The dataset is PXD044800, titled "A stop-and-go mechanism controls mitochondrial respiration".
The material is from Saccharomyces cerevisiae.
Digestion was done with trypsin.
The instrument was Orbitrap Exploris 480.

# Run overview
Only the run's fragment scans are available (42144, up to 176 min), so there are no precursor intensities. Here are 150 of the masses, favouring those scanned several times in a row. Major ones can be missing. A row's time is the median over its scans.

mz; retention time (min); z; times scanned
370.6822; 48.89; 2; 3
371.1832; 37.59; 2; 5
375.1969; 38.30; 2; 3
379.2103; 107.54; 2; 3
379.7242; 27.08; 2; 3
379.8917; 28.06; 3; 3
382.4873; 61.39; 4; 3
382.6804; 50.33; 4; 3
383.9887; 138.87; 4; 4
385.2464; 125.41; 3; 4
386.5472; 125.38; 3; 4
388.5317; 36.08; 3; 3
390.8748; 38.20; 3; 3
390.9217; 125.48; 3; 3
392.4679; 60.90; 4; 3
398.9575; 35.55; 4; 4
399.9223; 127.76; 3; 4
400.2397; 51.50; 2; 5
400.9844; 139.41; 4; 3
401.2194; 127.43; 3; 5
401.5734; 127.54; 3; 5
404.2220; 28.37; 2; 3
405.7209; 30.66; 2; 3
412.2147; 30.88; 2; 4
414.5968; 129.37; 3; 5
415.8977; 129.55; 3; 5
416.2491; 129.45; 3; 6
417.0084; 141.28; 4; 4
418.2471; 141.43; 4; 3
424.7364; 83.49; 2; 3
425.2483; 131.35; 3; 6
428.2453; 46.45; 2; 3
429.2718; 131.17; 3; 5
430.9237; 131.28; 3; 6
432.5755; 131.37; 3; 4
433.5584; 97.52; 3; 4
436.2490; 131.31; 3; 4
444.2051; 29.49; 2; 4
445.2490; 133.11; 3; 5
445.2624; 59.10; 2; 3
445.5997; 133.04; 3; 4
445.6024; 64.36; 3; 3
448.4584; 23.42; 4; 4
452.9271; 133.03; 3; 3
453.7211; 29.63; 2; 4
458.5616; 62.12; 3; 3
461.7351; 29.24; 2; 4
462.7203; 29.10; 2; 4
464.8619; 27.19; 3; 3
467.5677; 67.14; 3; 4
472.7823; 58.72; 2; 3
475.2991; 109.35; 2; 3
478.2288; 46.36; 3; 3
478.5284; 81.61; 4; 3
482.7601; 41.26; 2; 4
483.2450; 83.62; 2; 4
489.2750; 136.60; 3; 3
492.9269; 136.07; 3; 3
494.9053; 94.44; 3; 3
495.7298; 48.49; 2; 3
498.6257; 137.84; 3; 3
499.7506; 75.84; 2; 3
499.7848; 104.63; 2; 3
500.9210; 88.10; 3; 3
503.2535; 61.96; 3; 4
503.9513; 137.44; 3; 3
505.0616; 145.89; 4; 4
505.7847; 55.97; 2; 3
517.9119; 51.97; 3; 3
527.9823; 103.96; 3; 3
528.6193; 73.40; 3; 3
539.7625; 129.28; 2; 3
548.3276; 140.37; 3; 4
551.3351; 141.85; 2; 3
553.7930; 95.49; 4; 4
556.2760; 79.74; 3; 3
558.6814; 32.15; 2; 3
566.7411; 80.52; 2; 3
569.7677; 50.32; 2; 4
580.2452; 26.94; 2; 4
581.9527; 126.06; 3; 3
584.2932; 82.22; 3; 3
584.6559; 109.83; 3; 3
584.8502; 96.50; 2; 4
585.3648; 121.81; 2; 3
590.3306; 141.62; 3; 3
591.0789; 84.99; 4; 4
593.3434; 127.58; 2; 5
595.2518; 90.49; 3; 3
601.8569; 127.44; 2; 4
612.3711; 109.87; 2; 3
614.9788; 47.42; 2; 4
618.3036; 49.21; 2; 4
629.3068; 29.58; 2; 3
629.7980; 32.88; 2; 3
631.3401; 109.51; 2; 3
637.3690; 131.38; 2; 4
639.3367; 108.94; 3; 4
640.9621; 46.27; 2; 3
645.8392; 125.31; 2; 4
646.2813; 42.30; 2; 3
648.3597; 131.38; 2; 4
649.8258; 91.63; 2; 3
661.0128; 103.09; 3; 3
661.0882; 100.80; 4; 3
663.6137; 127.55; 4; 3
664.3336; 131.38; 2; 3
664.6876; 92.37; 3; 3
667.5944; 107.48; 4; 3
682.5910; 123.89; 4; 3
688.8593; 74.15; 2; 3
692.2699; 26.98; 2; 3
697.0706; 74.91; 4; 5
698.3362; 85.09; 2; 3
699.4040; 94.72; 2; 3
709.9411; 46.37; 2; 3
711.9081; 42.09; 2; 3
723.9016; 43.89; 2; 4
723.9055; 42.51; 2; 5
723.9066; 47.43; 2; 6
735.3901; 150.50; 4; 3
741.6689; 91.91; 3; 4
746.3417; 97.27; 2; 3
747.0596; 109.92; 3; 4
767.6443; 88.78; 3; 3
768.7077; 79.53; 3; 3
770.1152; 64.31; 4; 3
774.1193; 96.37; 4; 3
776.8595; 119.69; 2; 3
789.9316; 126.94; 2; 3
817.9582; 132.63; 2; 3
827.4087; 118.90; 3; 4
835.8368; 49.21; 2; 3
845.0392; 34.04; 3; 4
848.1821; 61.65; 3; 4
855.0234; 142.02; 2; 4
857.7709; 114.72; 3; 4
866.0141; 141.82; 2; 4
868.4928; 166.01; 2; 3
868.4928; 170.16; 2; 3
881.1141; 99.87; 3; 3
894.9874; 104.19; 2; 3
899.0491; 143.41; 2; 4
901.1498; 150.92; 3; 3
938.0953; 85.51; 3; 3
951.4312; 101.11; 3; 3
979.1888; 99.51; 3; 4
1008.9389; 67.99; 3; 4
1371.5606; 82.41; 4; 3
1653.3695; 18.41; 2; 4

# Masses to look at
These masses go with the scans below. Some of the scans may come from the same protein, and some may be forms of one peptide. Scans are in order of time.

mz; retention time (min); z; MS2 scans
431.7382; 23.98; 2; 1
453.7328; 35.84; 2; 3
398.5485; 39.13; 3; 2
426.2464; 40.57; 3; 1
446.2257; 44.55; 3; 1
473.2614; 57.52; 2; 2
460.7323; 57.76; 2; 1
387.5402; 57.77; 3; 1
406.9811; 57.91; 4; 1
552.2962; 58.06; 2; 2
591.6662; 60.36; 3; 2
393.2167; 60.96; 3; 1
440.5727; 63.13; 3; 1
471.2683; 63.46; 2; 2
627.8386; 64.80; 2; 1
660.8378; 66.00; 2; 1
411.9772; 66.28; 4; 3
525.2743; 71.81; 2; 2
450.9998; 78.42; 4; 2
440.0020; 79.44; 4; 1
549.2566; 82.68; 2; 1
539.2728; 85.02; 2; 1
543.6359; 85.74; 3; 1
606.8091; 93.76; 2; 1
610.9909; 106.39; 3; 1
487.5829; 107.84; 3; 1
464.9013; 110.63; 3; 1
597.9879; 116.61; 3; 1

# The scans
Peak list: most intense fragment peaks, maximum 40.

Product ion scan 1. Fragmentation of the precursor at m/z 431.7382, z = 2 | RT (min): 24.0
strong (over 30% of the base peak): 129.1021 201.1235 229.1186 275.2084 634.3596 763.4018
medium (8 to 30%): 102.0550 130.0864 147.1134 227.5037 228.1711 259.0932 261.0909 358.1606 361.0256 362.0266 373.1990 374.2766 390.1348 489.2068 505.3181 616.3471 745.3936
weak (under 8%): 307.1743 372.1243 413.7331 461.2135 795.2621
Plausible peptides:
1. VEEMVKK [0.99]
Protein: ATP synthase subunit d, mitochondrial (ATP7, P30902)
Fragment ions: y1 at 147.1134, y2 at 275.2084, y3 at 374.2766, y4 at 505.3181, y5 at 634.3596, y6 at 763.4018, b2 at 229.1186, b3 at 358.1606, b4 at 489.2068, y1-18 at 129.1021, y1-17 at 130.0864, y5-18 at 616.3471, y6-18 at 745.3936, y6-18(2+) at 373.1990, a2 at 201.1235, int(VK) at 228.1711, int(EE) at 259.0932, int(EM) at 261.0909, int(EEM-18) at 372.1243, int(EEM) at 390.1348, immonium E at 102.0550

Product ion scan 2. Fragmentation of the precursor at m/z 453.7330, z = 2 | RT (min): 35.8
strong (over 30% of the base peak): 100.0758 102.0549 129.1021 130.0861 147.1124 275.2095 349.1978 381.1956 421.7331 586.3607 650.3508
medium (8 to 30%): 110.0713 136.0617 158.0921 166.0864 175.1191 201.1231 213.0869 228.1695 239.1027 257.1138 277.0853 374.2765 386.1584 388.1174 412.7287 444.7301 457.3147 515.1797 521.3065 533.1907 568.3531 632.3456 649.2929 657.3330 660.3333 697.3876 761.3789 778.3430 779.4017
Against scan 1, the neutral mass is about 43.99 Da heavier. The peaks in common include that scan's y1, y2 and y3. Moved by the same mass: that scan's b4 to 533.1907.
Plausible peptides:
1. [Formyl]-VEEM[Oxidation]VKK [0.85]
Protein: ATP synthase subunit d, mitochondrial (ATP7, P30902)
Fragment ions: y1 at 147.1124, y2 at 275.2095, y3 at 374.2765, y4 at 521.3065, y5 at 650.3508, y6 at 779.4017, b2 at 257.1138, b3 at 386.1584, b4 at 533.1907, y1-18 at 129.1021, y1-17 at 130.0861, y4-64 at 457.3147, y5-64 at 586.3607, y5-18 at 632.3456, y6-18 at 761.3789, y6-18(2+) at 381.1956, b2-18 at 239.1027, b4-18 at 515.1797, a1 at 100.0758, precursor-64(2+) at 421.7331, precursor-18(2+) at 444.7301, int(VK) at 228.1695, int(EM[Oxidation]) at 277.0853, immonium E at 102.0549

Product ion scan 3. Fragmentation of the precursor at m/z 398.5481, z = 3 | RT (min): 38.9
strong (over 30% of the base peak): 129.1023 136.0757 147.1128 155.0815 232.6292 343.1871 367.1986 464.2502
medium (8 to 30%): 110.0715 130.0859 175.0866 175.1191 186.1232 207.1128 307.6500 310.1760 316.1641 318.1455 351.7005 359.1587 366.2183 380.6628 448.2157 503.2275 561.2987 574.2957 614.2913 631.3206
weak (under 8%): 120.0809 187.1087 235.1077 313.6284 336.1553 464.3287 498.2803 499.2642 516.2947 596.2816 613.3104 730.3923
Plausible peptides:
1. KGKW[Oxidation]DVPGYK [0.70]
Protein: ATP synthase subunit d, mitochondrial (ATP7, P30902), if the peptide is right
Fragment ions: y1 at 147.1128, y2 at 310.1760, y3 at 367.1986, y4 at 464.2502, y4(2+) at 232.6292, b2 at 186.1232, b4 at 516.2947, b5 at 631.3206, b5(2+) at 316.1641, b6 at 730.3923, y1-18 at 129.1023, y1-17 at 130.0859, b4-18 at 498.2803, b4-17 at 499.2642, b5-18 at 613.3104, b5-17 at 614.2913, b5-17(2+) at 307.6500, int(PG) at 155.0815, int(PGY) at 318.1455, int(GKW[Oxidation]D) at 503.2275, immonium Y at 136.0757

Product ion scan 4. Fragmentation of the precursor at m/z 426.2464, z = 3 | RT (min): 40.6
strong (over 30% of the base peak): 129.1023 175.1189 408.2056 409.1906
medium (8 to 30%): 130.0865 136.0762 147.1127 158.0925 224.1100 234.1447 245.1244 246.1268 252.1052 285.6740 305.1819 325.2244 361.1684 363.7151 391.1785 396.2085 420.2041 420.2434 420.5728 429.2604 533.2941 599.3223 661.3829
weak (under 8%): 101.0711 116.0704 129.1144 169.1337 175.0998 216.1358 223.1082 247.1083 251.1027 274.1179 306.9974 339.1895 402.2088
Plausible peptides:
1. QYKPVKIDASK [0.99]
Protein: ATP synthase subunit d, mitochondrial (ATP7, P30902)
Fragment ions: y1 at 147.1127, y2 at 234.1447, y3 at 305.1819, y4 at 420.2041, y5 at 533.2941, y6 at 661.3829, b7(2+) at 429.2604, y1-18 at 129.1023, y1-17 at 130.0865, y2-18 at 216.1358, b2-18 at 274.1179, b3-18 at 402.2088, b5-17 at 599.3223, b6-18(2+) at 363.7151, a1 at 101.0711, precursor-18(3+) at 420.2434, precursor-17(3+) at 420.5728, int(KPV) at 325.2244, immonium Y at 136.0762

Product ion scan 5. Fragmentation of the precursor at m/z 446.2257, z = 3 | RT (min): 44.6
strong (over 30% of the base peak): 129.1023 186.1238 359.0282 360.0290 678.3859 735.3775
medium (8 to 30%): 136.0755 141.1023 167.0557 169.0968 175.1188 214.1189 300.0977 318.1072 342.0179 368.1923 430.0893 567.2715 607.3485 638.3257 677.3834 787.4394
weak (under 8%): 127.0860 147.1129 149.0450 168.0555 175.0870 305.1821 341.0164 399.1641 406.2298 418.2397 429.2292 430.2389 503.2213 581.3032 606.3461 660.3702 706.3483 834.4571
Plausible peptides:
1. GKW[Oxidation]DVPGYKDR [0.75]
Protein: ATP synthase subunit d, mitochondrial (ATP7, P30902), if the peptide is right
Fragment ions: y1 at 175.1188, y3 at 418.2397, y4 at 581.3032, y5 at 638.3257, y6 at 735.3775, y6(2+) at 368.1923, b2 at 186.1238, b4 at 503.2213, y9-18(2+) at 567.2715, b2-17 at 169.0968, immonium Y at 136.0755

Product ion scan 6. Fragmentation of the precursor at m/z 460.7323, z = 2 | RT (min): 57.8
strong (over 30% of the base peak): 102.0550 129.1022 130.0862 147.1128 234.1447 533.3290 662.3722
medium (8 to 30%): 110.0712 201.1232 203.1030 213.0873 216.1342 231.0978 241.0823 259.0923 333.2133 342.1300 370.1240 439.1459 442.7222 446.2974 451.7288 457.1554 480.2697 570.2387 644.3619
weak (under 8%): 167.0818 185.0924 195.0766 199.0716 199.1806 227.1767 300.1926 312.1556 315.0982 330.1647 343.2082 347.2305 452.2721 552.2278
Plausible peptides:
1. [Formyl]-ETESLVSK [0.85]
Protein: ATP synthase subunit d, mitochondrial (ATP7, P30902)
Fragment ions: y1 at 147.1128, y2 at 234.1447, y3 at 333.2133, y4 at 446.2974, y5 at 533.3290, y6 at 662.3722, b2 at 259.0923, y1-18 at 129.1022, y1-17 at 130.0862, y2-18 at 216.1342, y6-18 at 644.3619, b2-18 at 241.0823, b3-18 at 370.1240, b4-18 at 457.1554, b5-18 at 570.2387, a2 at 231.0978, precursor-18(2+) at 451.7288, int(SL) at 201.1232, int(SLV) at 300.1926, int(ESL-18) at 312.1556, int(ESL) at 330.1647, immonium E at 102.0550

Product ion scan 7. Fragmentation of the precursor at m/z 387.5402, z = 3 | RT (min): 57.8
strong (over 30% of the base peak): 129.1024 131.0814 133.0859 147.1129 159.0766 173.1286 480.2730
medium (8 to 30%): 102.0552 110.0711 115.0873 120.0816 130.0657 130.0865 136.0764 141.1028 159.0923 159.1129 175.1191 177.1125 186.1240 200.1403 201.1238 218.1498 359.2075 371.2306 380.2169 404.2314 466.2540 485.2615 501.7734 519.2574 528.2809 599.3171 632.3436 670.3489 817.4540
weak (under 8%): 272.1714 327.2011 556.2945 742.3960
Plausible peptides:
1. SAANK[Carbamidomethyl]LDWAK [0.90]
Protein: ATP synthase subunit d, mitochondrial (ATP7, P30902)
Fragment ions: y1 at 147.1129, y2 at 218.1498, y3 at 404.2314, y4 at 519.2574, y5 at 632.3436, y6 at 817.4540, y7(2+) at 466.2540, y8(2+) at 501.7734, b2 at 159.0766, y1-18 at 129.1024, y1-17 at 130.0865, y2-18 at 200.1403, y2-17 at 201.1238, y9-18(2+) at 528.2809, a2 at 131.0814, immonium W at 159.0923

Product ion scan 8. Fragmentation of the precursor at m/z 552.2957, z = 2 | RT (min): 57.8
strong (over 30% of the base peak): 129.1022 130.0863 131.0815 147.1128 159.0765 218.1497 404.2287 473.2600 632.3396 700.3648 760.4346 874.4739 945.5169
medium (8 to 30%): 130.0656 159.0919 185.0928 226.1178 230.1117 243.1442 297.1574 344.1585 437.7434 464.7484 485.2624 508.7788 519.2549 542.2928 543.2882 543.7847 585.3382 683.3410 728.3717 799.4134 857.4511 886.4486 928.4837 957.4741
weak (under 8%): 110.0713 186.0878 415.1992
Relative to scan 7, this peptide measures about 57.02 Da lighter. Recurring here: scan 7's b2, y1, y2, y3, y4 and y5. Shifted by that mass, divided by the ion's charge: scan 7's y6 to 760.4346, y7(2+) to 437.7434, y8(2+) to 473.2600.
Plausible peptides:
1. SAANKLDWAK [0.99]
Protein: ATP synthase subunit d, mitochondrial (ATP7, P30902)
Fragment ions: y1 at 147.1128, y2 at 218.1497, y3 at 404.2287, y4 at 519.2549, y5 at 632.3396, y6 at 760.4346, y7 at 874.4739, y7(2+) at 437.7434, y8 at 945.5169, y8(2+) at 473.2600, y9(2+) at 508.7788, b2 at 159.0765, b3 at 230.1117, b4 at 344.1585, b6 at 585.3382, b7 at 700.3648, b8 at 886.4486, b9 at 957.4741, y1-18 at 129.1022, y1-17 at 130.0863, y7-17 at 857.4511, y8-17 at 928.4837, y8-17(2+) at 464.7484, b7-17 at 683.3410, a2 at 131.0815, precursor-18(2+) at 543.2882, precursor-17(2+) at 543.7847, int(AN) at 186.0878, int(NK) at 243.1442, int(LDW) at 415.1992, immonium W at 159.0919

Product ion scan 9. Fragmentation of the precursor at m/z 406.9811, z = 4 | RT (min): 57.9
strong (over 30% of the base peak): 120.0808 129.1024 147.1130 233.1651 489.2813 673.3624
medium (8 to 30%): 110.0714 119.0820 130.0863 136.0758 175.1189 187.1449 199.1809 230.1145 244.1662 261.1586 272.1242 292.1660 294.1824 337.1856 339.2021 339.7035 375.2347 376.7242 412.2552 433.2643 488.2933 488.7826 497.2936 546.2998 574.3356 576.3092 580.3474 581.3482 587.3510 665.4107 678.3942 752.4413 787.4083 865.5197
Plausible peptides:
1. ITGSTATQLSSFKKR [0.90]
Protein: ATP synthase subunit d, mitochondrial (ATP7, P30902)
Fragment ions: y1 at 175.1189, y5 at 665.4107, y6 at 752.4413, y6(2+) at 376.7242, y7 at 865.5197, y7(2+) at 433.2643, y8(2+) at 497.2936, y8-18(2+) at 488.2933, y8-17(2+) at 488.7826, y10-18(2+) at 574.3356, a2 at 187.1449, a3 at 244.1662, immonium F at 120.0808
Probable co-eluting peptide: FGVKNPSNLSR/3 at m/z 406.89, with y3 at 375.2347, y4 at 489.2813, b5 at 546.2998, y5 at 576.3092, y6 at 673.3624, y7 at 787.4083

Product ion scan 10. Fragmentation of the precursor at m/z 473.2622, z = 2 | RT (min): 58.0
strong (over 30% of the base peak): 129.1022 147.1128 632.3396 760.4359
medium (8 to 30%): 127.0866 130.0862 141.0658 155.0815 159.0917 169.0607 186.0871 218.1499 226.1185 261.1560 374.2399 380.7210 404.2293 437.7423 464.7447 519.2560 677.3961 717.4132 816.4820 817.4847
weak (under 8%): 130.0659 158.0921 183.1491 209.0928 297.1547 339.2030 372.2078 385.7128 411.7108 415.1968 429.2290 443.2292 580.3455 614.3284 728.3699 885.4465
Compared with scan 8, this peptide measures about 158.07 Da lighter. The peaks in common include scan 8's y1, y2, y3, y4, y5, y6 and y7(2+). Shifted by that mass: scan 8's b4 to 186.0871 (b2 here), b8 to 728.3699 (b6 here).
Plausible peptides:
1. ANKLDWAK [0.99]
Protein: ATP synthase subunit d, mitochondrial (ATP7, P30902)
Fragment ions: y1 at 147.1128, y2 at 218.1499, y3 at 404.2293, y4 at 519.2560, y5 at 632.3396, y6 at 760.4359, y6(2+) at 380.7210, y7(2+) at 437.7423, b2 at 186.0871, b6 at 728.3699, y1-18 at 129.1022, y1-17 at 130.0862, y5-18 at 614.3284, y6-17(2+) at 372.2078, y7-17(2+) at 429.2290, b2-17 at 169.0607, b3-17 at 297.1547, a2 at 158.0921, precursor-17(2+) at 464.7447, int(LDW) at 415.1968, immonium W at 159.0917

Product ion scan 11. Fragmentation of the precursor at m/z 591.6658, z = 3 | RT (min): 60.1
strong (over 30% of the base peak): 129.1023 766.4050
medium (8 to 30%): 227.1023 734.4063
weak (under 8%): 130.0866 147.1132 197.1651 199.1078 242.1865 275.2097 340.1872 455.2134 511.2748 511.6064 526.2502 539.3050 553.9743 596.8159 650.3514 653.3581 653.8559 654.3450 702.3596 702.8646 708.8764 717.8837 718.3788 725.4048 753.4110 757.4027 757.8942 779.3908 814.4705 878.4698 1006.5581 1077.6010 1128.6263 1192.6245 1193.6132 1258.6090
Relative to scan 2, this peptide measures about 866.52 Da heavier. Recurring here: that scan's y1, y2, y5 and y6.
Plausible peptides:
1. IKPEIDAKVEEM[Oxidation]VKK [0.99]
Protein: ATP synthase subunit d, mitochondrial (ATP7, P30902)
Fragment ions: y1 at 147.1132, y2 at 275.2097, y5 at 650.3514, y6 at 779.3908, y7 at 878.4698, y8 at 1006.5581, y9 at 1077.6010, y9(2+) at 539.3050, y10 at 1192.6245, y10(2+) at 596.8159, y11(2+) at 653.3581, y12(2+) at 717.8837, y13(2+) at 766.4050, y13(3+) at 511.2748, y14(3+) at 553.9743, b2 at 242.1865, y1-18 at 129.1023, y1-17 at 130.0866, y7-64 at 814.4705, y10-64 at 1128.6263, y12-18(2+) at 708.8764, y13-64(2+) at 734.4063, y13-18(2+) at 757.4027, y13-17(2+) at 757.8942, b6-17(2+) at 340.1872, int(PEID) at 455.2134, int(PEIDA) at 526.2502, int(PEIDAK) at 654.3450, y13(3+) iso1 at 511.6064, y11(2+) iso1 at 653.8559, y12(2+) iso1 at 718.3788

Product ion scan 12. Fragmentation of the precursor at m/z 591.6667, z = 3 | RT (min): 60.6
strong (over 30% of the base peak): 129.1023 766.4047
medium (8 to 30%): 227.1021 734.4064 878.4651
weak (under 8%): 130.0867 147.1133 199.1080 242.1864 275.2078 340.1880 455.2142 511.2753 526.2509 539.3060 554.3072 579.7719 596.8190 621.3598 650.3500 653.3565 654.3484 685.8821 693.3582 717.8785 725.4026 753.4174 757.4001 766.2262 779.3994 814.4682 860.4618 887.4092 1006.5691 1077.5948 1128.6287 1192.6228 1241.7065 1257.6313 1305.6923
Same precursor as scan 11. Recurring here: that scan's y9, y9(2+), y10, y10(2+), y11(2+), y12(2+), y13(2+) and y13(3+).
Plausible peptides:
1. IKPEIDAKVEEM[Oxidation]VKK [0.99]
Protein: ATP synthase subunit d, mitochondrial (ATP7, P30902)
Fragment ions: y1 at 147.1133, y2 at 275.2078, y5 at 650.3500, y6 at 779.3994, y7 at 878.4651, y8 at 1006.5691, y9 at 1077.5948, y9(2+) at 539.3060, y10 at 1192.6228, y10(2+) at 596.8190, y11 at 1305.6923, y11(2+) at 653.3565, y12(2+) at 717.8785, y13(2+) at 766.4047, y13(3+) at 511.2753, b2 at 242.1864, y1-18 at 129.1023, y1-17 at 130.0867, y7-64 at 814.4682, y7-18 at 860.4618, y10-64 at 1128.6287, y11-64 at 1241.7065, y11-64(2+) at 621.3598, y12-64(2+) at 685.8821, y13-64(2+) at 734.4064, y13-18(2+) at 757.4001, b6-17(2+) at 340.1880, int(PEID) at 455.2142, int(PEIDA) at 526.2509, int(PEIDAK) at 654.3484

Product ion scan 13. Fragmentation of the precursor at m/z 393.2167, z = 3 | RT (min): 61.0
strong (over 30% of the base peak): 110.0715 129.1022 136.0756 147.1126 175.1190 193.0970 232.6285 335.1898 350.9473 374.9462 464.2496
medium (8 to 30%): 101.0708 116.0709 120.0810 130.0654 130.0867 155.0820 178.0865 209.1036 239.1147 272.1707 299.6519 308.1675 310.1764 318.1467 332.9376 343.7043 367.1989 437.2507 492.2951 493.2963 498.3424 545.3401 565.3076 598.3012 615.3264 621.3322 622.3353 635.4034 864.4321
Plausible peptides:
1. KGKWDVPGYK [0.99]
Protein: ATP synthase subunit d, mitochondrial (ATP7, P30902)
Fragment ions: y1 at 147.1126, y2 at 310.1764, y3 at 367.1989, y4 at 464.2496, y4(2+) at 232.6285, y7 at 864.4321, b5 at 615.3264, b5(2+) at 308.1675, y1-18 at 129.1022, y1-17 at 130.0867, b5-17 at 598.3012, b5-17(2+) at 299.6519, int(PGY) at 318.1467, immonium Y at 136.0756

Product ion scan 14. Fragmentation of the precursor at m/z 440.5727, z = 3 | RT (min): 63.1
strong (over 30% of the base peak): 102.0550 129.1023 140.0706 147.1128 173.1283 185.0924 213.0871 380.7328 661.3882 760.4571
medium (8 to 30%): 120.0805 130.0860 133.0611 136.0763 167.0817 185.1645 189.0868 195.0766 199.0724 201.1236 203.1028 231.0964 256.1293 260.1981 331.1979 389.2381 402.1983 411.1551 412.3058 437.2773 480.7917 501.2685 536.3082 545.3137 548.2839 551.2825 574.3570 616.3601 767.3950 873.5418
Plausible peptides:
1. ETESLVSK[Carbamidomethyl]ELK [0.90]
Protein: ATP synthase subunit d, mitochondrial (ATP7, P30902)
Fragment ions: y1 at 147.1128, y2 at 260.1981, y3 at 389.2381, y4 at 574.3570, y5 at 661.3882, y5(2+) at 331.1979, y6 at 760.4571, y6(2+) at 380.7328, y7 at 873.5418, y7(2+) at 437.2773, y8(2+) at 480.7917, y9(2+) at 545.3137, b2 at 231.0964, y1-18 at 129.1023, y1-17 at 130.0860, y9-18(2+) at 536.3082, b2-18 at 213.0871, a1 at 102.0550, a2 at 203.1028, int(SL-28) at 173.1283, int(SL) at 201.1236, int(SK[Carbamidomethyl]E) at 402.1983, int(VSK[Carbamidomethyl]E) at 501.2685

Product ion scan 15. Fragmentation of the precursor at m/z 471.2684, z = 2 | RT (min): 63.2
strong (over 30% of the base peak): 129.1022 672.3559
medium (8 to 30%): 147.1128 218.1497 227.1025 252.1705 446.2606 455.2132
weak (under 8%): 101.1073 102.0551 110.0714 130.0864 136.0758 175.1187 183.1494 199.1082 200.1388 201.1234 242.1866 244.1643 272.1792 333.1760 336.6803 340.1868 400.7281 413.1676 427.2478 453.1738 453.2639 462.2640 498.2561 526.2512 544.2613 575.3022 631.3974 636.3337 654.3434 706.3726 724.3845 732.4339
Plausible peptides:
1. [Formyl]-IKPEIDAK [0.90]
Protein: ATP synthase subunit d, mitochondrial (ATP7, P30902)
Fragment ions: y1 at 147.1128, y2 at 218.1497, y3 at 333.1760, y4 at 446.2606, y5 at 575.3022, y6 at 672.3559, y6(2+) at 336.6803, y7(2+) at 400.7281, b6 at 724.3845, y1-18 at 129.1022, y1-17 at 130.0864, y2-18 at 200.1388, y2-17 at 201.1234, y6-18 at 654.3434, b2-18 at 252.1705, b6-18 at 706.3726, a2 at 242.1866, precursor-18(2+) at 462.2640, int(PE-28) at 199.1082, int(PE) at 227.1025, int(PEI) at 340.1868, int(PEID) at 455.2132, int(PEIDA) at 526.2512, immonium K at 101.1073, immonium E at 102.0551

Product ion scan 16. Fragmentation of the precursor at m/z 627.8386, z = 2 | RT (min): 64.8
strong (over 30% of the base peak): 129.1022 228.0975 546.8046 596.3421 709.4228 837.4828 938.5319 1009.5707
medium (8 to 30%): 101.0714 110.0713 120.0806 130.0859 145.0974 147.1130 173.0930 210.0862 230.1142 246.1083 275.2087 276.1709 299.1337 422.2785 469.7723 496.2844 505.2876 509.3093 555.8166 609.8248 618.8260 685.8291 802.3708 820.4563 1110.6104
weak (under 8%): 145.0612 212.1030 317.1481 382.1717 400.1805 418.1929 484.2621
Plausible peptides:
1. GSTATQLSSFKK [0.99]
Protein: ATP synthase subunit d, mitochondrial (ATP7, P30902)
Fragment ions: y1 at 147.1130, y2 at 275.2087, y3 at 422.2785, y4 at 509.3093, y5 at 596.3421, y6 at 709.4228, y7 at 837.4828, y8 at 938.5319, y8(2+) at 469.7723, y9 at 1009.5707, y9(2+) at 505.2876, y10 at 1110.6104, y10(2+) at 555.8166, b2 at 145.0612, b3 at 246.1083, b4 at 317.1481, b5 at 418.1929, y1-18 at 129.1022, y1-17 at 130.0859, y7-17 at 820.4563, y9-18(2+) at 496.2844, y10-18(2+) at 546.8046, b3-18 at 228.0975, b4-18 at 299.1337, b5-18 at 400.1805, precursor-18(2+) at 618.8260, int(TA-28) at 145.0974, int(TA) at 173.0930, int(TQ-18) at 212.1030, int(TQ) at 230.1142, int(FK) at 276.1709, immonium Q at 101.0714, immonium F at 120.0806

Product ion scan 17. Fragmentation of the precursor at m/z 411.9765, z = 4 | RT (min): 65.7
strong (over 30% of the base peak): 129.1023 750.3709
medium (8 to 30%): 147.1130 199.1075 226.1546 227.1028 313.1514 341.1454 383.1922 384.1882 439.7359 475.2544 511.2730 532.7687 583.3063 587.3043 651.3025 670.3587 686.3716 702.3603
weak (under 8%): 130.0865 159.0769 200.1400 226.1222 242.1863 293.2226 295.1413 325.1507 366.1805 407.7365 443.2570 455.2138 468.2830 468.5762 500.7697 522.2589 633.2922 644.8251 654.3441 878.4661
Relative to scan 11, this peptide measures about 128.10 Da lighter. Recurring here: that scan's b2 and y1. Shifted by that mass, divided by the ion's charge: that scan's y5 to 522.2589 (y4 here), y6 to 651.3025 (y5 here), y7 to 750.3709 (y6 here), y8 to 878.4661 (y7 here), y9(2+) to 475.2544 (y8(2+) here).
Plausible peptides:
1. IKPEIDAKVEEM[Oxidation]VK [0.99]
Protein: ATP synthase subunit d, mitochondrial (ATP7, P30902)
Fragment ions: y1 at 147.1130, y4 at 522.2589, y5 at 651.3025, y6 at 750.3709, y7 at 878.4661, y7(2+) at 439.7359, y8(2+) at 475.2544, y9(2+) at 532.7687, y12(2+) at 702.3603, y12(3+) at 468.5762, y13(3+) at 511.2730, b2 at 242.1863, b4 at 468.2830, y1-18 at 129.1023, y1-17 at 130.0865, y5-64 at 587.3043, y5-18 at 633.2922, y6-64 at 686.3716, y7-64(2+) at 407.7365, y8-64(2+) at 443.2570, y9-64(2+) at 500.7697, y11-18(2+) at 644.8251, y12-64(2+) at 670.3587, int(PEID) at 455.2138, int(PEIDAK) at 654.3441

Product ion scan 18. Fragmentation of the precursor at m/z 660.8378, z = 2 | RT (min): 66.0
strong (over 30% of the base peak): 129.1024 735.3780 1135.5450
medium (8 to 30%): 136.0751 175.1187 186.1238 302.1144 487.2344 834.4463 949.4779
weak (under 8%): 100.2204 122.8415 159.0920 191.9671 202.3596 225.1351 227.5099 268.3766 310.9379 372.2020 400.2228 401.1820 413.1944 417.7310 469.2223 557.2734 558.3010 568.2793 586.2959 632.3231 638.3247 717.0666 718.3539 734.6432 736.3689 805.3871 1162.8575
Plausible peptides:
1. GKWDVPGYKDR [0.99]
Protein: ATP synthase subunit d, mitochondrial (ATP7, P30902)
Fragment ions: y1 at 175.1187, y5 at 638.3247, y6 at 735.3780, y7 at 834.4463, y7(2+) at 417.7310, y8 at 949.4779, y9 at 1135.5450, y9(2+) at 568.2793, y10(2+) at 632.3231, b2 at 186.1238, b3 at 372.2020, b4 at 487.2344, b5 at 586.2959, y6-17 at 718.3539, b4-18 at 469.2223, a5 at 558.3010, int(WD) at 302.1144, int(WDV) at 401.1820, immonium Y at 136.0751, immonium W at 159.0920

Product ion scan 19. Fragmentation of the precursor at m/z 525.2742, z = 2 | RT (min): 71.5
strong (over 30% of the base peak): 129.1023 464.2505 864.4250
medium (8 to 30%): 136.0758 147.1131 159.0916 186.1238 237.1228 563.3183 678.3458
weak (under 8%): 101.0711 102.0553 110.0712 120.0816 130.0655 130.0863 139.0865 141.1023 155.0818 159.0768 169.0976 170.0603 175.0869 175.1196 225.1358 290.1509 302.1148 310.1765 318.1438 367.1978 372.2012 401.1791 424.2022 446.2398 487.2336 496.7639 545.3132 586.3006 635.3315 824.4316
Against scan 13, the neutral mass is about 128.09 Da lighter. Recurring here: that scan's y1, y2, y3, y4 and y7. Moved by the same mass: scan 13's b5 to 487.2336 (b4 here).
Plausible peptides:
1. GKWDVPGYK [0.99]
Protein: ATP synthase subunit d, mitochondrial (ATP7, P30902)
Fragment ions: y1 at 147.1131, y2 at 310.1765, y3 at 367.1978, y4 at 464.2505, y5 at 563.3183, y6 at 678.3458, y7 at 864.4250, y8(2+) at 496.7639, b2 at 186.1238, b3 at 372.2012, b4 at 487.2336, b5 at 586.3006, y1-18 at 129.1023, y1-17 at 130.0863, y4-18 at 446.2398, y7-17(2+) at 424.2022, b2-17 at 169.0976, int(PG) at 155.0818, int(WD) at 302.1148, int(PGY) at 318.1438, int(WDV) at 401.1791, immonium Y at 136.0758, immonium W at 159.0916

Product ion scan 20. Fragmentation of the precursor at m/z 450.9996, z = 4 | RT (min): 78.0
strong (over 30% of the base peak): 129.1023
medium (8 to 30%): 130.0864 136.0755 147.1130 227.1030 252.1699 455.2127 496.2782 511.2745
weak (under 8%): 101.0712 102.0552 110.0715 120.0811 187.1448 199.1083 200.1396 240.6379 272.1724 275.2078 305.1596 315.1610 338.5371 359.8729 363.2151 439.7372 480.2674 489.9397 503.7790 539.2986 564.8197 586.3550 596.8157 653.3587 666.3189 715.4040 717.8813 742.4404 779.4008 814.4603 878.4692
Relative to scan 12, the neutral mass is about 27.99 Da heavier. The peaks in common include scan 12's y2, y6, y7, y9(2+), y10(2+), y11(2+), y12(2+) and y13(3+).
Plausible peptides:
1. [Formyl]-IKPEIDAKVEEM[Oxidation]VKK [0.85]
2. IK[Formyl]PEIDAKVEEM[Oxidation]VKK [0.05]
Protein: ATP synthase subunit d, mitochondrial (ATP7, P30902)
Fragment ions, taking the likeliest candidate: y1 at 147.1130, y2 at 275.2078, y6 at 779.4008, y7 at 878.4692, y7(2+) at 439.7372, y8(2+) at 503.7790, y9(2+) at 539.2986, y9(3+) at 359.8729, y10(2+) at 596.8157, y11(2+) at 653.3587, y12(2+) at 717.8813, y13(3+) at 511.2745, b4 at 496.2782, y1-18 at 129.1023, y1-17 at 130.0864, y5-64 at 586.3550, y6-64 at 715.4040, y10-64(2+) at 564.8197, b2-18 at 252.1699, int(PEID) at 455.2127, immonium E at 102.0552

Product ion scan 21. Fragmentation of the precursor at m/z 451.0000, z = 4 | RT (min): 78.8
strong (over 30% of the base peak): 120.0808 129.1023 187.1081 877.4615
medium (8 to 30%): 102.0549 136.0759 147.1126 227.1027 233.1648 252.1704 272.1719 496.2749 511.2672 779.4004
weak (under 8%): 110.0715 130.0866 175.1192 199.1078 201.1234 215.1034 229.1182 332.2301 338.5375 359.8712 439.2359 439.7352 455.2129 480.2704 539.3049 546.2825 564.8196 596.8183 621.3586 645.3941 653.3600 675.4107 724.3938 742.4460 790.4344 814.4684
The same precursor as scan 20. The peaks in common include that scan's y1, y6, y7(2+), y9(2+), y9(3+), y10(2+), y11(2+) and y13(3+).
Plausible peptides:
1. [Formyl]-IKPEIDAKVEEM[Oxidation]VKK [0.80]
Protein: ATP synthase subunit d, mitochondrial (ATP7, P30902), if the peptide is right
Fragment ions: y1 at 147.1126, y6 at 779.4004, y7(2+) at 439.7352, y9(2+) at 539.3049, y9(3+) at 359.8712, y10(2+) at 596.8183, y11(2+) at 653.3600, y13(3+) at 511.2672, b4 at 496.2749, b6 at 724.3938, y1-18 at 129.1023, y1-17 at 130.0866, y7-64 at 814.4684, y10-64(2+) at 564.8196, y11-64(2+) at 621.3586, b2-18 at 252.1704, immonium E at 102.0549

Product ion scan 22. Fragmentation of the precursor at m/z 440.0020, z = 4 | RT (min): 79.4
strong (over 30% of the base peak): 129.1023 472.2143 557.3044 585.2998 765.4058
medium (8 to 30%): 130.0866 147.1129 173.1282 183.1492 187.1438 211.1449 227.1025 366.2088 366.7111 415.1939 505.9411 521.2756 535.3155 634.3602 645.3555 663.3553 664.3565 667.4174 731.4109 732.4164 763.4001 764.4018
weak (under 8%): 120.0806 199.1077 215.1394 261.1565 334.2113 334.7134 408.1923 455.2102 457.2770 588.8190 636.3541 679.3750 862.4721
Relative to scan 11, the neutral mass is about 16.00 Da lighter. Recurring here: scan 11's y1. Moved by the same mass, divided by the ion's charge: scan 11's y5 to 634.3602, y6 to 763.4001, y7 to 862.4721, y10(2+) to 588.8190, y11(2+) to 645.3555.
Plausible peptides:
1. IKPEIDAKVEEMVKK [0.90]
Protein: ATP synthase subunit d, mitochondrial (ATP7, P30902)
Fragment ions: y1 at 147.1129, y5 at 634.3602, y6 at 763.4001, y7 at 862.4721, y10(2+) at 588.8190, y11(2+) at 645.3555, y13(3+) at 505.9411, y1-18 at 129.1023, y1-17 at 130.0866, y11-18(2+) at 636.3541
Probable co-eluting peptide: REEGIPLLM[Oxidation]NK/3 at m/z 439.24, with y2 at 261.1565, y3 at 408.1923, b3 at 415.1939, b4 at 472.2143, y4 at 521.2756, b5 at 585.2998, y6 at 731.4109

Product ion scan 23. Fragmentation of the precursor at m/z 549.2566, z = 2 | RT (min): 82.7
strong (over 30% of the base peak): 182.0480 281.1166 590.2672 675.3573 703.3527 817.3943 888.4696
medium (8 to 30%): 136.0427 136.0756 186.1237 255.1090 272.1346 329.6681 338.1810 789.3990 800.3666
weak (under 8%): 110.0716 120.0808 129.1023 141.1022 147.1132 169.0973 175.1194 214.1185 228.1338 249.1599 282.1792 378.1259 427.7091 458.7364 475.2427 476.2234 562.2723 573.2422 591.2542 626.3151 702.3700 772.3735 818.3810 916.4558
Plausible peptides:
1. DRFGNLNVM[Dioxidation] [0.90]
Protein: ATP synthase subunit d, mitochondrial (ATP7, P30902)
Fragment ions: y1 at 182.0480, y2 at 281.1166, b2 at 272.1346, b4 at 476.2234, b5 at 590.2672, b6 at 703.3527, b7 at 817.3943, b8 at 916.4558, b8(2+) at 458.7364, b2-17 at 255.1090, b5-17 at 573.2422, b7-17 at 800.3666, a5 at 562.2723, a6 at 675.3573, a7 at 789.3990, a8 at 888.4696, int(NV-28) at 186.1237, int(NV) at 214.1185, int(NL) at 228.1338, int(RFGN) at 475.2427, immonium F at 120.0808

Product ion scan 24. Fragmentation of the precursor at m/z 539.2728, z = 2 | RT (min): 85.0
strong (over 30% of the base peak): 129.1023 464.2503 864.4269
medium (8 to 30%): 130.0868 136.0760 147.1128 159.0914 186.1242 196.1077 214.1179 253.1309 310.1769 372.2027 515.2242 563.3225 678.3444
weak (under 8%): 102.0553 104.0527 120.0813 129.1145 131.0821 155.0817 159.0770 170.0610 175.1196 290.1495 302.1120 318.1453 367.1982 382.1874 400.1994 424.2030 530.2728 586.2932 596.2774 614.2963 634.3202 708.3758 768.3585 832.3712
Against scan 19, the neutral mass is about 28.00 Da heavier. Recurring here: that scan's y1, y2, y3, y4, y5, y6 and y7. Moved by the same mass: that scan's b2 to 214.1179, b3 to 400.1994, b4 to 515.2242, b5 to 614.2963.
Plausible peptides:
1. [Formyl]-GKWDVPGYK [0.90]
Protein: ATP synthase subunit d, mitochondrial (ATP7, P30902)
Fragment ions: y1 at 147.1128, y2 at 310.1769, y3 at 367.1982, y4 at 464.2503, y5 at 563.3225, y6 at 678.3444, y7 at 864.4269, b2 at 214.1179, b3 at 400.1994, b4 at 515.2242, b5 at 614.2963, b7 at 768.3585, y1-18 at 129.1023, y1-17 at 130.0868, y7-17(2+) at 424.2030, b2-18 at 196.1077, b3-18 at 382.1874, b5-18 at 596.2774, a2 at 186.1242, a3 at 372.2027, precursor-18(2+) at 530.2728, int(PG) at 155.0817, int(WD) at 302.1120, int(PGY) at 318.1453, immonium Y at 136.0760, immonium W at 159.0914

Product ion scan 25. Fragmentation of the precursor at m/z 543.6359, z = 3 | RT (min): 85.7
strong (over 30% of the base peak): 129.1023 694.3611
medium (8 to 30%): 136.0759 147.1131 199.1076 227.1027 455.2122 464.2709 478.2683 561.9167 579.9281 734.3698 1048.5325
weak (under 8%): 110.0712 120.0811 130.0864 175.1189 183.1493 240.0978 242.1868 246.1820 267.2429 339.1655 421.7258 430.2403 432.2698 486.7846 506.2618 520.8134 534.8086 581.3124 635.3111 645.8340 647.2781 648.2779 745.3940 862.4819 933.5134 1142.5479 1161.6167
Against scan 17, this peptide measures about 15.99 Da lighter. The peaks in common include scan 17's b2 and y1. Moved by the same mass, divided by the ion's charge: that scan's y4 to 506.2618, y5 to 635.3111, y6 to 734.3698, y7 to 862.4819, y12(2+) to 694.3611.
Plausible peptides:
1. IKPEIDAKVEEMVK [0.99]
Protein: ATP synthase subunit d, mitochondrial (ATP7, P30902)
Fragment ions: y1 at 147.1131, y2 at 246.1820, y4 at 506.2618, y5 at 635.3111, y6 at 734.3698, y7 at 862.4819, y8 at 933.5134, y9 at 1048.5325, y10 at 1161.6167, y10(2+) at 581.3124, y11(2+) at 645.8340, y12(2+) at 694.3611, b2 at 242.1868, y1-18 at 129.1023, y1-17 at 130.0864, int(PEID) at 455.2122

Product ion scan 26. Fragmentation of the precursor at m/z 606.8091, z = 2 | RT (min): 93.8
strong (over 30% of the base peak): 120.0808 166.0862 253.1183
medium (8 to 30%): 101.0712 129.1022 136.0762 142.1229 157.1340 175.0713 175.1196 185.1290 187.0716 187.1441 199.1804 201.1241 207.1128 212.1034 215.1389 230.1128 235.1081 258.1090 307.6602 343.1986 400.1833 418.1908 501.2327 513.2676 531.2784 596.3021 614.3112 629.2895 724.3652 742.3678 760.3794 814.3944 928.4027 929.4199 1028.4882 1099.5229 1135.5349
Plausible peptides:
1. ITGSTATQLSSF [0.99]
Protein: ATP synthase subunit d, mitochondrial (ATP7, P30902)
Fragment ions: y1 at 166.0862, y2 at 253.1183, y11 at 1099.5229, b2 at 215.1389, b6 at 531.2784, b8 at 760.3794, y2-18 at 235.1081, b6-18 at 513.2676, b7-18 at 614.3112, b8-18 at 742.3678, a2 at 187.1441, int(SS) at 175.0713, int(LS) at 201.1241, int(TQ-18) at 212.1034, int(TQ) at 230.1128, int(TQL) at 343.1986, immonium Q at 101.0712, immonium F at 120.0808

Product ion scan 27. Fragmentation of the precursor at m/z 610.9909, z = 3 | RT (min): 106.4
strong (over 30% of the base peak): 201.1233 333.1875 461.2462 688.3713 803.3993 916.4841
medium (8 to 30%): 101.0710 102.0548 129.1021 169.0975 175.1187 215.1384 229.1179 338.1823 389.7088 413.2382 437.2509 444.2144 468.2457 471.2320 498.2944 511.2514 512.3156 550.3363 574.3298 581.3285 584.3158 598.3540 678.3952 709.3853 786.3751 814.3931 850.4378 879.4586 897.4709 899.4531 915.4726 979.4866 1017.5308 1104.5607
Plausible peptides:
1. ELKDLQSTLDNIQSAR [0.99]
Protein: ATP synthase subunit d, mitochondrial (ATP7, P30902)
Fragment ions: y1 at 175.1187, y3 at 333.1875, y4 at 461.2462, y5 at 574.3298, y6 at 688.3713, y7 at 803.3993, y8 at 916.4841, y9 at 1017.5308, y10 at 1104.5607, b8 at 915.4726, y4-17 at 444.2144, y7-17 at 786.3751, y8-17 at 899.4531, b4-18 at 468.2457, b5-18 at 581.3285, b6-18 at 709.3853, b8-18 at 897.4709, a1 at 102.0548, a2 at 215.1384, int(DL-28) at 201.1233, int(DL) at 229.1179, immonium Q at 101.0710

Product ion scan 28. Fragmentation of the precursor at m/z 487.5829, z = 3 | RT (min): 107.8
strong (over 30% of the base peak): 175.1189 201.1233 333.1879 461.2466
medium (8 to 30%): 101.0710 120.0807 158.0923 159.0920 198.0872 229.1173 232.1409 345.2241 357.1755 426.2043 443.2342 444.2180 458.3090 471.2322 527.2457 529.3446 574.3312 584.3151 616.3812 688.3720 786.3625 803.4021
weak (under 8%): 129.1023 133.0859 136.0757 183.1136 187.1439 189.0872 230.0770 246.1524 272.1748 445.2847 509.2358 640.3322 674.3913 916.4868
Against scan 27, this peptide measures about 370.22 Da lighter. Shared peaks include scan 27's y1, y3, y4, y5, y6, y7 and y8.
Plausible peptides:
1. DLQSTLDNIQSAR [0.99]
Protein: ATP synthase subunit d, mitochondrial (ATP7, P30902)
Fragment ions: y1 at 175.1189, y2 at 246.1524, y3 at 333.1879, y4 at 461.2466, y5 at 574.3312, y6 at 688.3720, y7 at 803.4021, y8 at 916.4868, b2 at 229.1173, b3 at 357.1755, y1-17 at 158.0923, y4-18 at 443.2342, y4-17 at 444.2180, y7-17 at 786.3625, b4-18 at 426.2043, b5-18 at 527.2457, b6-18 at 640.3322, a2 at 201.1233, int(ST) at 189.0872, int(DN) at 230.0770, immonium Q at 101.0710

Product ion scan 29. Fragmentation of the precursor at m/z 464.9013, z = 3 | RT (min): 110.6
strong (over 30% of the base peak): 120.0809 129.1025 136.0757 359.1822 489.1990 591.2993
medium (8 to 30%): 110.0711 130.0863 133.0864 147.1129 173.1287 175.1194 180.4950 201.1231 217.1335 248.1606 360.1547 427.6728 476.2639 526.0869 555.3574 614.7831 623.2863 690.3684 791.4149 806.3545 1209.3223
Plausible peptides:
1. PFDELTVDDLTK [0.99]
Protein: ATP synthase subunit d, mitochondrial (ATP7, P30902)
Fragment ions: y1 at 147.1129, y2 at 248.1606, y5 at 591.2993, y6 at 690.3684, y7 at 791.4149, b3 at 360.1547, b4 at 489.1990, y1-18 at 129.1025, y1-17 at 130.0863, a2 at 217.1335, int(TV-28) at 173.1287, int(TV) at 201.1231, immonium F at 120.0809

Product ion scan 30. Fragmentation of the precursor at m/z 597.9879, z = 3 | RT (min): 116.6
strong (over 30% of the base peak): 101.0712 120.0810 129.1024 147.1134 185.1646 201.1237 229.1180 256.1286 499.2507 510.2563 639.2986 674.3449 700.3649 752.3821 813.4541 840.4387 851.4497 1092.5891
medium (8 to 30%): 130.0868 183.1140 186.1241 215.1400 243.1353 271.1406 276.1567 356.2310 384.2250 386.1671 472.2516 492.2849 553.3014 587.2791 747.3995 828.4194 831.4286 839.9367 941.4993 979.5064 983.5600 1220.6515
Plausible peptides:
1. IDASK[Carbamidomethyl]QLQVIESFEK [0.70]
Protein: ATP synthase subunit d, mitochondrial (ATP7, P30902), if the peptide is right
Fragment ions: y1 at 147.1134, y2 at 276.1567, y4 at 510.2563, y5 at 639.2986, y6 at 752.3821, y7 at 851.4497, y8 at 979.5064, y9 at 1092.5891, y10 at 1220.6515, y14(2+) at 839.9367, b2 at 229.1180, b6 at 700.3649, b7 at 813.4541, b8 at 941.4993, y1-18 at 129.1024, y1-17 at 130.0868, y14-17(2+) at 831.4286, a2 at 201.1237, int(IE-28) at 215.1400, int(IE) at 243.1353, int(ASK[Carbamidomethyl]Q) at 472.2516, immonium Q at 101.0712, immonium F at 120.0810, y14(2+) iso1 at 840.4387

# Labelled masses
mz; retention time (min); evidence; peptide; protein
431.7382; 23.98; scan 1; VEEMVKK; ATP7
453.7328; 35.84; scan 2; [Formyl]-VEEM[Oxidation]VKK; ATP7
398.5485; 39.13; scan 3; KGKW[Oxidation]DVPGYK (uncertain); ATP7, if the peptide is right
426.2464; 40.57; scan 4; QYKPVKIDASK; ATP7
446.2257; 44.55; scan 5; GKW[Oxidation]DVPGYKDR (uncertain); ATP7, if the peptide is right
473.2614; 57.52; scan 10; ANKLDWAK; ATP7
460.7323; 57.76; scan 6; [Formyl]-ETESLVSK; ATP7
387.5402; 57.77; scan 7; SAANK[Carbamidomethyl]LDWAK; ATP7
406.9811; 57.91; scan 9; ITGSTATQLSSFKKR; ATP7
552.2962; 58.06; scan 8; SAANKLDWAK; ATP7
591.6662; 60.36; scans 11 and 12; IKPEIDAKVEEM[Oxidation]VKK; ATP7
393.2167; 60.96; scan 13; KGKWDVPGYK; ATP7
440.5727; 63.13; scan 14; ETESLVSK[Carbamidomethyl]ELK; ATP7
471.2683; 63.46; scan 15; [Formyl]-IKPEIDAK; ATP7
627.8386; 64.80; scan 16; GSTATQLSSFKK; ATP7
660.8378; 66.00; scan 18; GKWDVPGYKDR; ATP7
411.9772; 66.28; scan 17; IKPEIDAKVEEM[Oxidation]VK; ATP7
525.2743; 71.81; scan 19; GKWDVPGYK; ATP7
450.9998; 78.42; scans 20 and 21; [Formyl]-IKPEIDAKVEEM[Oxidation]VKK (site uncertain); ATP7
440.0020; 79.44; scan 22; IKPEIDAKVEEMVKK; ATP7
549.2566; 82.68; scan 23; DRFGNLNVM[Dioxidation]; ATP7
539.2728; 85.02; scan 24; [Formyl]-GKWDVPGYK; ATP7
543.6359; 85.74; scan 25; IKPEIDAKVEEMVK; ATP7
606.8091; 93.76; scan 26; ITGSTATQLSSF; ATP7
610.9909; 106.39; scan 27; ELKDLQSTLDNIQSAR; ATP7
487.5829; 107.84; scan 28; DLQSTLDNIQSAR; ATP7
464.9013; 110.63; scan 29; PFDELTVDDLTK; ATP7
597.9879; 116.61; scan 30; IDASK[Carbamidomethyl]QLQVIESFEK (uncertain); ATP7, if the peptide is right

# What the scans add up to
- Scans 1, 2, 4, 6, 7, 8, 9, 10, 11, 12, 13, 14, 15, 16, 17, 18, 19, 20, 22, 23, 24, 25, 26, 27, 28 and 29: 19 peptides of ATP synthase subunit d, mitochondrial (ATP7, P30902). These scans cover residues 6-15, 22-36, 78-88 and 106-174 of its 174 residues. Scans 3, 5, 21 and 30 may belong here too.